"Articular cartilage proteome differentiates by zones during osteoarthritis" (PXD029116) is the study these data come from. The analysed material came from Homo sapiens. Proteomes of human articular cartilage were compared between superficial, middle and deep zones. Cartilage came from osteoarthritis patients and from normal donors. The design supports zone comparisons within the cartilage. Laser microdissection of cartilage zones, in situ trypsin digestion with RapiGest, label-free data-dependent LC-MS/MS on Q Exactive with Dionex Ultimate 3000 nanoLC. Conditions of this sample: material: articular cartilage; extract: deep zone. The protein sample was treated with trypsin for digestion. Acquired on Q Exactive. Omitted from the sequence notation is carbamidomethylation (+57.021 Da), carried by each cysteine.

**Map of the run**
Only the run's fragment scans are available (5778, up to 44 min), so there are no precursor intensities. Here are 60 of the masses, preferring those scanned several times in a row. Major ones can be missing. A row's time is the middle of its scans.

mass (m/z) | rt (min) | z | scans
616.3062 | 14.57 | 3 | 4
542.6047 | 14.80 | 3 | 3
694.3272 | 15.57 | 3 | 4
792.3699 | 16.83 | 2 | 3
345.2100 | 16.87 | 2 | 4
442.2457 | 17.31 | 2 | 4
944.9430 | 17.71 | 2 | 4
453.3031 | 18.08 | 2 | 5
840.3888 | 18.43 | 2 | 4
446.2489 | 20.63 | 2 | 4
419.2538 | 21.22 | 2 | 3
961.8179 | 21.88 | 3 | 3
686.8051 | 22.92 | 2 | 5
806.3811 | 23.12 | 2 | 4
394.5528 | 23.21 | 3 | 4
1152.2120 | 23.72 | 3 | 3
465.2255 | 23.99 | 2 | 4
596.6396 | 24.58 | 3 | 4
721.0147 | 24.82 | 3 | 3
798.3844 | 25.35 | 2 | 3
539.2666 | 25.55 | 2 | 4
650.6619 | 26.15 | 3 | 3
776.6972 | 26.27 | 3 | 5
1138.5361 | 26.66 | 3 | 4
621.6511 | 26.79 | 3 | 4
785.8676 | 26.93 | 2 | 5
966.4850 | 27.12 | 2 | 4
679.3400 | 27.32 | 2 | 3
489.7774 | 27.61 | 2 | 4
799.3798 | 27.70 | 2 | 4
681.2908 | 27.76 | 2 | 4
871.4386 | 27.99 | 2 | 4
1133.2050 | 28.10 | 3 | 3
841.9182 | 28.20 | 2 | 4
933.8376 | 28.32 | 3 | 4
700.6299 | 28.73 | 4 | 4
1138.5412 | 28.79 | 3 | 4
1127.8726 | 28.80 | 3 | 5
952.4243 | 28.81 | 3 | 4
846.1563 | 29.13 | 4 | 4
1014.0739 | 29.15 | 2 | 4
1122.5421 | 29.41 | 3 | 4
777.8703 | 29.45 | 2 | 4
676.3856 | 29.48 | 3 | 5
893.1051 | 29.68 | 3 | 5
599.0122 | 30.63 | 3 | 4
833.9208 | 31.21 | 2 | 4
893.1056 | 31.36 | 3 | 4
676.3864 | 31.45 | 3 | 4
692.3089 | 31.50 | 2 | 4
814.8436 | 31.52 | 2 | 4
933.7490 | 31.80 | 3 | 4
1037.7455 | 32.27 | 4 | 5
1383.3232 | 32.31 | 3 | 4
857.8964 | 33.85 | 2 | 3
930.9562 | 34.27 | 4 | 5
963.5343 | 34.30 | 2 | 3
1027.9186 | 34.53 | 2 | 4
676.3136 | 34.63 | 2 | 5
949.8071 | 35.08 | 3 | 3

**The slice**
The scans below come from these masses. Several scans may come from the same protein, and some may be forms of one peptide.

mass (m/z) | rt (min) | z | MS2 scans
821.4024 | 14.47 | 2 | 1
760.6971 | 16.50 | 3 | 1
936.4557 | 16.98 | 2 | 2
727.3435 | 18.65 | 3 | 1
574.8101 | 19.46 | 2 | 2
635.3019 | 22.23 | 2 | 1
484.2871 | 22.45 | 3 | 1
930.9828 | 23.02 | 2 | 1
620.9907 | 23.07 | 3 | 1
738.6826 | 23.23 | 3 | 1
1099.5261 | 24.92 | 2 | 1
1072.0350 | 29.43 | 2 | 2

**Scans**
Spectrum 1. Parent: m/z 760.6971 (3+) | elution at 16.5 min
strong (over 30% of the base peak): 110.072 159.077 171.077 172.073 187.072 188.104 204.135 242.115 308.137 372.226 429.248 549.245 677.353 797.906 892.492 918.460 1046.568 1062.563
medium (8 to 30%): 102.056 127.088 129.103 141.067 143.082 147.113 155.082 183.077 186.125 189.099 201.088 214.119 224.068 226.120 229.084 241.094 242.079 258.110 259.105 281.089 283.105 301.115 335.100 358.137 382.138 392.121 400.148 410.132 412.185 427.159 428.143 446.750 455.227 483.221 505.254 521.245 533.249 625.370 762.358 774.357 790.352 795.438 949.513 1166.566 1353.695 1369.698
Peak labels: 147.113: y1 +K; 204.135: y2 +G; 372.226: y4 +PA; 429.248: y5 +G; 625.370: y7 +PV; 795.438: y9 +P[Oxidation]G; 892.492: y10 +P; 446.750: y10^2; 949.513: y11 +G; 1062.563: y12 +P[Oxidation]; 1353.695: y15 +PGH; 677.353: y15^2; 797.906: y18^2 +P[Oxidation]GA; 918.460: y21^2 +P[Oxidation]GA; 187.072: b2 +GE; 301.115: b3 +N; 358.137: b4 +G; 129.103: y1-18; 186.125: y2-18; 283.105: b3-18; 427.159: b5-18; 428.143: b5-17; 159.077: a2; 127.088: PG-28 internal; 143.082: P[Oxidation]G-28 internal; 155.082: PG internal; 171.077: P[Oxidation]G internal; 172.073: NG internal; 183.077: SP[Oxidation]-18 internal; 201.088: SP[Oxidation] internal; 226.120: GAP internal; 241.094: NGS-18 internal; 242.115: P[Oxidation]GA internal; 258.110: GSP[Oxidation] internal; 259.105: NGS internal; 308.137: GHP[Oxidation] internal; 412.185: P[Oxidation]GAP[Oxidation]G internal; 483.221: P[Oxidation]GAP[Oxidation]GA internal; 533.249: P[Oxidation]GAPGH internal; 102.056: E immonium; 110.072: H immonium
Best match: GENGSP[Oxidation]GAP[Oxidation]GAPGHP[Oxidation]GPP[Oxidation]GPVGPAGK (unlikely) / GENGSP[Oxidation]GAP[Oxidation]GAP[Oxidation]GHPGPP[Oxidation]GPVGPAGK (unlikely)
Source protein: Collagen alpha-1(III) chain (COL3A1, P02461), if the peptide is right

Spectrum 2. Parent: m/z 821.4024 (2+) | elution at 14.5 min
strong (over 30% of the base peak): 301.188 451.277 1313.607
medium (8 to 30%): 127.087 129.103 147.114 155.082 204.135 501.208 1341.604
Peak labels: no assignments
Best match: none found

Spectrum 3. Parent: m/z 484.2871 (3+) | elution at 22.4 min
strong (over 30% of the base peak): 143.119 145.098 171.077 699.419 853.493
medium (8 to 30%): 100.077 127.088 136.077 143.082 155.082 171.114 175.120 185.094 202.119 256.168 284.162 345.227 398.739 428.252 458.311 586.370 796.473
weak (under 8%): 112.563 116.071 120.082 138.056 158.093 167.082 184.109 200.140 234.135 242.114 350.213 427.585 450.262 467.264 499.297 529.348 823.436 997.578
Peak labels: 175.120: y1 +R; 345.227: y3 +GL; 458.311: y4 +L; 529.348: y5 +A; 586.370: y6 +G; 699.419: y7 +P[Oxidation]; 350.213: y7^2; 997.578: y10 +KGP[Oxidation]; 499.297: y10^2; 427.585: y13^3 +P[Oxidation]GI; 171.114: b2 +GL; 284.162: b3 +P[Oxidation]; 158.093: y1-17; 143.119: a2; 256.168: a3; 143.082: P[Oxidation]G-28 internal; 171.077: P[Oxidation]G internal; 242.114: P[Oxidation]GA internal
Best match: GLP[Oxidation]GIKGP[Oxidation]P[Oxidation]GALGLR (likely)
Source protein: Collagen alpha-1(IX) chain (COL9A1, P20849), if the peptide is right

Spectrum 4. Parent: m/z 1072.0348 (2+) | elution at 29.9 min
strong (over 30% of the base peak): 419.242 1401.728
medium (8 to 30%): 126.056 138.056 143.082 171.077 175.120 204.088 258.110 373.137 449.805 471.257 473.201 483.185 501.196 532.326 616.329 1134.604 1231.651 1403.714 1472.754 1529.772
Peak labels: 175.120: y1 +R; 419.242: y3 +PF; 532.326: y4 +L; 1134.604: y10; 1231.651: y11 +P; 616.329: y11^2; 1401.728: y13 +P[Oxidation]G; 1472.754: y14 +A; 1529.772: y15 +G; 143.082: P[Oxidation]G-28 internal; 171.077: P[Oxidation]G internal; 258.110: P[Oxidation]GS internal; 373.137: P[Oxidation]GSD internal; 501.196: P[Oxidation]GSDGA internal
Best match: AGLP[Oxidation]GSDGAP[Oxidation]GPP[Oxidation]GTSLMLPFR (unlikely)
Source protein: Collagen alpha-2(XI) chain (COL11A2, P13942), if the peptide is right

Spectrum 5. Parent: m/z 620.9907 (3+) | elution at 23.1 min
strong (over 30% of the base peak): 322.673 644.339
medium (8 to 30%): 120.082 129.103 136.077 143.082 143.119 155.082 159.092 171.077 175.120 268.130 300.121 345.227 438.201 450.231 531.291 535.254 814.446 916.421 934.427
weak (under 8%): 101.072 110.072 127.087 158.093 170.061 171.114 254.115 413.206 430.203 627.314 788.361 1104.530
Peak labels: 175.120: y1 +R; 345.227: y3 +LG; 531.291: y5 +GE; 644.339: y6 +P[Oxidation]; 322.673: y6^2; 814.446: y8 +GL; 171.114: b2 +GI; 1104.530: b13; 158.093: y1-17; 627.314: y6-17; 143.119: a2; 127.087: GP-28 internal; 143.082: P[Oxidation]G-28 internal; 155.082: GP internal; 171.077: P[Oxidation]G internal; 268.130: P[Oxidation]GP internal; 300.121: P[Oxidation]GE internal; 413.206: LP[Oxidation]GE internal; 438.201: P[Oxidation]GPP[Oxidation]G internal; 535.254: P[Oxidation]GPP[Oxidation]GP internal
Best match: GIP[Oxidation]GPP[Oxidation]GPP[Oxidation]GTAGLP[Oxidation]GELGR (unlikely)
Source protein: Collagen alpha-1(IX) chain (COL9A1, P20849), if the peptide is right

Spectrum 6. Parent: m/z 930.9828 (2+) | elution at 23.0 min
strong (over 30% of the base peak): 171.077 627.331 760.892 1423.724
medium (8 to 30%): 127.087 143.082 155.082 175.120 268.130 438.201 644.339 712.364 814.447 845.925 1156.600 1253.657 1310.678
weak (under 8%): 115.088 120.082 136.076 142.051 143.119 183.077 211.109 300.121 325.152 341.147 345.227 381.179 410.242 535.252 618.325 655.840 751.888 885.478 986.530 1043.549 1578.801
Peak labels: 175.120: y1 +R; 345.227: y3 +LG; 644.339: y6 +P[Oxidation]GE; 814.447: y8 +GL; 885.478: y9 +A; 986.530: y10 +T; 1043.549: y11 +G; 1156.600: y12 +P[Oxidation]; 1253.657: y13 +P; 627.331: y13^2; 1310.678: y14 +G; 655.840: y14^2; 1423.724: y15 +P[Oxidation]; 712.364: y15^2; 760.892: y16^2 +P; 845.925: y18^2 +P[Oxidation]G; 618.325: y13-18^2; 751.888: y16-18^2; 143.119: a2; 127.087: GP-28 internal; 143.082: P[Oxidation]G-28 internal; 155.082: GP internal; 171.077: P[Oxidation]G internal; 211.109: PP[Oxidation] internal; 268.130: P[Oxidation]GP internal; 300.121: P[Oxidation]GE internal; 325.152: GPP[Oxidation]G internal; 381.179: P[Oxidation]GPP[Oxidation] internal; 438.201: P[Oxidation]GPP[Oxidation]G internal; 535.252: P[Oxidation]GPP[Oxidation]GP internal
Best match: GIP[Oxidation]GPP[Oxidation]GPP[Oxidation]GTAGLP[Oxidation]GELGR (likely)
Source protein: Collagen alpha-1(IX) chain (COL9A1, P20849), if the peptide is right

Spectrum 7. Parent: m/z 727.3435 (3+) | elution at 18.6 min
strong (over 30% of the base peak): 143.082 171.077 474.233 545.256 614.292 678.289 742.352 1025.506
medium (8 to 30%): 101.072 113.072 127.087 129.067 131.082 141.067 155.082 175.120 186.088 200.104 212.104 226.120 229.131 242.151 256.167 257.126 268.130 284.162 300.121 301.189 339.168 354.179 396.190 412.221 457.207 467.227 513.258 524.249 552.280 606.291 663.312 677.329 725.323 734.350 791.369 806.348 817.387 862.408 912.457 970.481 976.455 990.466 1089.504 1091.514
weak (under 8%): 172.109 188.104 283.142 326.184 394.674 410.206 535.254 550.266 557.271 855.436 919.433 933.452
Peak labels: 175.120: y1 +R; 474.233: y4 +P[Oxidation]GE; 678.289: y6 +GM[Oxidation]; 806.348: y7 +Q; 919.433: y8 +L; 976.455: y9 +G; 1089.504: y10 +P[Oxidation]; 545.256: y10^2; 129.067: b2 +GA; 200.104: b3 +A; 257.126: b4 +G; 354.179: b5 +P; 467.227: b6 +P[Oxidation]; 524.249: b7 +G; 734.350: b9 +PP[Oxidation]; 791.369: b10 +G; 862.408: b11 +A; 933.452: b12 +A; 990.466: b13 +G; 1091.514: b14 +T; 457.207: y4-17; 557.271: y5-64; 614.292: y6-64; 742.352: y7-64; 394.674: y7-18^2; 855.436: y8-64; 912.457: y9-64; 1025.506: y10-64; 513.258: y10-64^2; 101.072: a2; 172.109: a3; 229.131: a4; 326.184: a5; 127.087: GP-28 internal; 143.082: AA internal; 155.082: GP internal; 171.077: P[Oxidation]G internal; 186.088: QG internal; 226.120: AGP internal; 242.151: LQ internal; 268.130: GPP[Oxidation] internal; 284.162: P[Oxidation]GL internal; 300.121: P[Oxidation]GE internal; 339.168: AGPP[Oxidation] internal; 410.206: PP[Oxidation]GAA internal; 412.221: P[Oxidation]GLQ internal; 535.254: PP[Oxidation]GPP[Oxidation]G internal
Best match: GAAGPP[Oxidation]GPP[Oxidation]GAAGTP[Oxidation]GLQGM[Oxidation]P[Oxidation]GER (likely)
Source protein: Collagen alpha-1(III) chain (COL3A1, P02461), if the peptide is right

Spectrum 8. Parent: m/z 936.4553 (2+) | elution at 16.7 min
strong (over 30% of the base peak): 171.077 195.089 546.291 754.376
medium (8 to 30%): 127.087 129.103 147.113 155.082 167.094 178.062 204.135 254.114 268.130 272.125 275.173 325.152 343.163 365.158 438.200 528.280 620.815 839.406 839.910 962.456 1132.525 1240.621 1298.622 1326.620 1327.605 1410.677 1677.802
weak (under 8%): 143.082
Peak labels: 147.113: y1 +K; 204.135: y2 +G; 275.173: y3 +A; 546.291: y6 +P[Oxidation]GT; 1240.621: y13; 620.815: y13^2; 754.376: y16^2 +PP[Oxidation]G; 1677.802: y18 +P[Oxidation]G; 839.406: y18^2; 195.089: b2 +GH; 365.158: b4 +P[Oxidation]G; 1326.620: b14; 129.103: y1-18; 528.280: y6-18; 167.094: a2; 1298.622: a14; 127.087: GP-28 internal; 143.082: P[Oxidation]G-28 internal; 155.082: GP internal; 171.077: P[Oxidation]G internal; 254.114: P[Oxidation]GT-18 internal; 268.130: P[Oxidation]GP internal; 272.125: P[Oxidation]GT internal; 325.152: GPP[Oxidation]G internal; 343.163: P[Oxidation]GTA internal; 438.200: P[Oxidation]GPP[Oxidation]G internal; 839.910: y18^2+i
Best match: GHP[Oxidation]GPP[Oxidation]GPP[Oxidation]GEQGLP[Oxidation]GTAGK (unlikely)
Source protein: Collagen alpha-2(XI) chain (COL11A2, P13942), if the peptide is right

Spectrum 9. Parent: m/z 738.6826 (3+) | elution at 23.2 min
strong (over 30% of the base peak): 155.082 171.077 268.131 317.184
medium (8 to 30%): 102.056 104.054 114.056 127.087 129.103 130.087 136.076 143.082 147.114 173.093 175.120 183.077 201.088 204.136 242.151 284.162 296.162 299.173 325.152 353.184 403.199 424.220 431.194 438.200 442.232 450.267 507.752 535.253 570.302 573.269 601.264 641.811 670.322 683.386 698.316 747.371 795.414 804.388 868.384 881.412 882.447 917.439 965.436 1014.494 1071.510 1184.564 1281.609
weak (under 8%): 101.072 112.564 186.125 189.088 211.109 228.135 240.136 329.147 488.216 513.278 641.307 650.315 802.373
Peak labels: 147.114: y1 +K; 204.136: y2 +G; 317.184: y3 +P[Oxidation]; 650.315: y6 +P[Oxidation]GY; 747.371: y7 +P; 804.388: y8 +G; 917.439: y9 +P[Oxidation]; 1014.494: y10 +P; 507.752: y10^2; 1071.510: y11 +G; 1184.564: y12 +P[Oxidation]; 1281.609: y13 +P; 641.307: y13^2; 201.088: b2 +EA; 442.232: b5 +LGA; 129.103: y1-18; 130.087: y1-17; 186.125: y2-18; 299.173: y3-18; 183.077: b2-18; 296.162: b3-18; 353.184: b4-18; 424.220: b5-18; 102.056: a1; 173.093: a2; 127.087: GP-28 internal; 143.082: P[Oxidation]G-28 internal; 155.082: GP internal; 171.077: P[Oxidation]G internal; 211.109: PP[Oxidation] internal; 228.135: GAV internal; 242.151: ALG internal; 268.131: GPP[Oxidation] internal; 325.152: GPP[Oxidation]G internal; 431.194: PP[Oxidation]GY internal; 438.200: P[Oxidation]GPP[Oxidation]G internal; 535.253: PP[Oxidation]GPP[Oxidation]G internal; 601.264: P[Oxidation]GPP[Oxidation]GY internal; 104.054: M immonium; 136.076: Y immonium; 641.811: y13^2+i
Best match: EALGAVGM[Oxidation]MGPP[Oxidation]GPP[Oxidation]GPP[Oxidation]GYP[Oxidation]GK (possible) / EALGAVGMM[Oxidation]GPP[Oxidation]GPP[Oxidation]GPP[Oxidation]GYP[Oxidation]GK (unlikely)
Source protein: Collagen alpha-2(IX) chain (COL9A2, Q14055), if the peptide is right

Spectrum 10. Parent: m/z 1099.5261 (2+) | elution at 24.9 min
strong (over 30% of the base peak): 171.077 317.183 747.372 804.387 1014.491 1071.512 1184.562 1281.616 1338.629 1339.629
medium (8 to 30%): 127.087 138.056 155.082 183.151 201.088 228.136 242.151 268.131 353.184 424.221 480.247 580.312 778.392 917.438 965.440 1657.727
Peak labels: 317.183: y3 +P[Oxidation]GK; 480.247: y4 +Y; 747.372: y7 +PP[Oxidation]G; 804.387: y8 +G; 1071.512: y11 +GPP[Oxidation]; 1338.629: y14 +GPP[Oxidation]; 1657.727: y17 +GMM; 201.088: b2 +EA; 917.438: b10; 1014.491: b11 +P; 1184.562: b13 +P[Oxidation]G; 1281.616: b14 +P; 353.184: b4-18; 424.221: b5-18; 580.312: b7-18; 127.087: GP-28 internal; 155.082: GP internal; 171.077: P[Oxidation]G internal; 228.136: GAV internal; 242.151: ALG internal; 268.131: GPP[Oxidation] internal; 1339.629: y14+i
Best match: EALGAVGMMGPP[Oxidation]GPP[Oxidation]GPP[Oxidation]GYP[Oxidation]GK (likely)
Source protein: Collagen alpha-2(IX) chain (COL9A2, Q14055), if the peptide is right

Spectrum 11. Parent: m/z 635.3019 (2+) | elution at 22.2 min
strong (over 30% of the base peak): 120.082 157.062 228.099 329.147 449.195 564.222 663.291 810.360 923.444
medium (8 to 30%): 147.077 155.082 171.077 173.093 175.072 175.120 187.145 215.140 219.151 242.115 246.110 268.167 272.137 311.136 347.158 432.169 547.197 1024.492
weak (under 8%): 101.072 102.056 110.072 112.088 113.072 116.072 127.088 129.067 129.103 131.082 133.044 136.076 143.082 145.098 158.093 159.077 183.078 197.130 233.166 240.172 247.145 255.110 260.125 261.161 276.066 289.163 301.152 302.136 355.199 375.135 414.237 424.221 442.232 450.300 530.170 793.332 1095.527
Peak labels: 175.120: y1 +R; 289.163: y2 +N; 449.195: y3 +C; 564.222: y4 +D; 663.291: y5 +V; 810.360: y6 +F; 923.444: y7 +L; 1024.492: y8 +T; 1095.527: y9 +A; 175.072: b2 +SS; 246.110: b3 +A; 347.158: b4 +T; 158.093: y1-17; 272.137: y2-17; 432.169: y3-17; 547.197: y4-17; 793.332: y6-17; 157.062: b2-18; 228.099: b3-18; 329.147: b4-18; 442.232: b5-18; 147.077: a2; 131.082: SA-28 internal; 145.098: AT-28 internal; 155.082: AT-18 internal; 159.077: SA internal; 173.093: AT internal; 187.145: TL-28 internal; 197.130: TL-18 internal; 215.140: TL internal; 219.151: FV-28 internal; 233.166: LF-28 internal; 242.115: SAT-18 internal; 247.145: FV internal; 260.125: SAT internal; 261.161: LF internal; 276.066: DC internal; 375.135: VDC internal; 112.088: R-17 immonium; 120.082: F immonium; 133.044: C(cam) immonium
Best match: SSATLFVDCNR (confident)
Source protein: Collagen alpha-1(IX) chain (COL9A1, P20849)

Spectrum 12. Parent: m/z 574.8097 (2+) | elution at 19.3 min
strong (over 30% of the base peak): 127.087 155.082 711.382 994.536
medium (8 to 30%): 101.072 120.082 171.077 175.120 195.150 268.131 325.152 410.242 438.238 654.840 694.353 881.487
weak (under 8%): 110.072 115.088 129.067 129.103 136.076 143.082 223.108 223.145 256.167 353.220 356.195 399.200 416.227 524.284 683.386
Peak labels: 175.120: y1 +R; 711.382: y7; 356.195: y7^2; 881.487: y9 +GI; 994.536: y10 +P[Oxidation]; 155.082: b2 +GP; 268.131: b3 +P[Oxidation]; 325.152: b4 +G; 438.238: b5 +I; 524.284: y5-17; 694.353: y7-17; 127.087: a2; 410.242: a5; 143.082: P[Oxidation]G-28 internal; 171.077: P[Oxidation]G internal
Best match: GPP[Oxidation]GIP[Oxidation]GPP[Oxidation]GVR (unlikely)
Source protein: Collagen alpha-2(XI) chain (COL11A2, P13942), if the peptide is right

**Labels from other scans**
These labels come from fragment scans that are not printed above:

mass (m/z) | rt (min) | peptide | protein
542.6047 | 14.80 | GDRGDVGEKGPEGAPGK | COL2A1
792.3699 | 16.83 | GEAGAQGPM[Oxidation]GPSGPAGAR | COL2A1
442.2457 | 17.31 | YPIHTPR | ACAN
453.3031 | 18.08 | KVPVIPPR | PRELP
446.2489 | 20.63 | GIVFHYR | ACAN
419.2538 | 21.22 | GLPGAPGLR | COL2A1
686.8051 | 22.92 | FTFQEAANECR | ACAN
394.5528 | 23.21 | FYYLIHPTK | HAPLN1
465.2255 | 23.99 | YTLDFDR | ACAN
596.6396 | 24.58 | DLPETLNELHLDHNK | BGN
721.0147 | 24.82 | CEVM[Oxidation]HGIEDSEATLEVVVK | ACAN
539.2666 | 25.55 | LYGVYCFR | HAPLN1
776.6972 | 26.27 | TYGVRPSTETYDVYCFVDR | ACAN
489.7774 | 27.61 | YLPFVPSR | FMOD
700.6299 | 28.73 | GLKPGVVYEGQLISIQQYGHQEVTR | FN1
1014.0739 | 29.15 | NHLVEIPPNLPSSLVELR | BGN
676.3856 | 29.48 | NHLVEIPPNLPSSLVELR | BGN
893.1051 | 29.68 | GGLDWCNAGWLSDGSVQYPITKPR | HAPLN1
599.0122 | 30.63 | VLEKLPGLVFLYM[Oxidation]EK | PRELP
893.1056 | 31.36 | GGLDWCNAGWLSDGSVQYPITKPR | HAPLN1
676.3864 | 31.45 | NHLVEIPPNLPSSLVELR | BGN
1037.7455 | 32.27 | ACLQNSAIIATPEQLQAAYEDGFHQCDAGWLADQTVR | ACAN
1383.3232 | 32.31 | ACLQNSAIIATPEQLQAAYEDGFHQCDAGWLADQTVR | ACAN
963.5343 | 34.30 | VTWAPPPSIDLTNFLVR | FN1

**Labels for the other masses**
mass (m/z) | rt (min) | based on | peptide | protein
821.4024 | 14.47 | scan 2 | not assigned | -
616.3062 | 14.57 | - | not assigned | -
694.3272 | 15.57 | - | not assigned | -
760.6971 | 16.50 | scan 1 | GENGSP[Oxidation]GAP[Oxidation]GAPGHP[Oxidation]GPP[Oxidation]GPVGPAGK (only a guess) | COL3A1, if the peptide is right
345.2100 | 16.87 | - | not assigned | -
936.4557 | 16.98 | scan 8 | GHP[Oxidation]GPP[Oxidation]GPP[Oxidation]GEQGLP[Oxidation]GTAGK (only a guess) | COL11A2, if the peptide is right
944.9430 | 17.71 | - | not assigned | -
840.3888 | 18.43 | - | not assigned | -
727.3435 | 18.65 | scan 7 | GAAGPP[Oxidation]GPP[Oxidation]GAAGTP[Oxidation]GLQGM[Oxidation]P[Oxidation]GER (uncertain) | COL3A1, if the peptide is right
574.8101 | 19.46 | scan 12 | GPP[Oxidation]GIP[Oxidation]GPP[Oxidation]GVR (only a guess) | COL11A2, if the peptide is right
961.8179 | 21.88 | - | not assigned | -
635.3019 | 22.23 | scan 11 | SSATLFVDCNR | COL9A1
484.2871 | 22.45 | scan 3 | GLP[Oxidation]GIKGP[Oxidation]P[Oxidation]GALGLR (uncertain) | COL9A1, if the peptide is right
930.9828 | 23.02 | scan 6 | GIP[Oxidation]GPP[Oxidation]GPP[Oxidation]GTAGLP[Oxidation]GELGR (uncertain) | COL9A1, if the peptide is right
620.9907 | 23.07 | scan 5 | GIP[Oxidation]GPP[Oxidation]GPP[Oxidation]GTAGLP[Oxidation]GELGR (only a guess) | COL9A1, if the peptide is right
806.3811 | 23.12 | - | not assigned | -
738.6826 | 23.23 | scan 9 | EALGAVGM[Oxidation]MGPP[Oxidation]GPP[Oxidation]GPP[Oxidation]GYP[Oxidation]GK (only a guess) | COL9A2, if the peptide is right
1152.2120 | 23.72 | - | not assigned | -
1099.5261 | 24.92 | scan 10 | EALGAVGMMGPP[Oxidation]GPP[Oxidation]GPP[Oxidation]GYP[Oxidation]GK (uncertain) | COL9A2, if the peptide is right
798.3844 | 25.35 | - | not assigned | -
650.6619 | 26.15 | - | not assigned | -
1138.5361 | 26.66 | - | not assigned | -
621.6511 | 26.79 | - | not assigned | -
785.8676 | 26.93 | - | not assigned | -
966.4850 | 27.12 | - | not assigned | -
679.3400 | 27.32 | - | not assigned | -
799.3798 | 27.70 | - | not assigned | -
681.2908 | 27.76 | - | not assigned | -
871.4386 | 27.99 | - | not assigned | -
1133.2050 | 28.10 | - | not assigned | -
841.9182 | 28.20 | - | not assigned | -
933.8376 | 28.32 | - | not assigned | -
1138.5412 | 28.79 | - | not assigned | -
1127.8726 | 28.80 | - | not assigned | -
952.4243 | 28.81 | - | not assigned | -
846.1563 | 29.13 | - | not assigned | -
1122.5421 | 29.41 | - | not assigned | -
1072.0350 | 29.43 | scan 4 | AGLP[Oxidation]GSDGAP[Oxidation]GPP[Oxidation]GTSLMLPFR (only a guess) | COL11A2, if the peptide is right
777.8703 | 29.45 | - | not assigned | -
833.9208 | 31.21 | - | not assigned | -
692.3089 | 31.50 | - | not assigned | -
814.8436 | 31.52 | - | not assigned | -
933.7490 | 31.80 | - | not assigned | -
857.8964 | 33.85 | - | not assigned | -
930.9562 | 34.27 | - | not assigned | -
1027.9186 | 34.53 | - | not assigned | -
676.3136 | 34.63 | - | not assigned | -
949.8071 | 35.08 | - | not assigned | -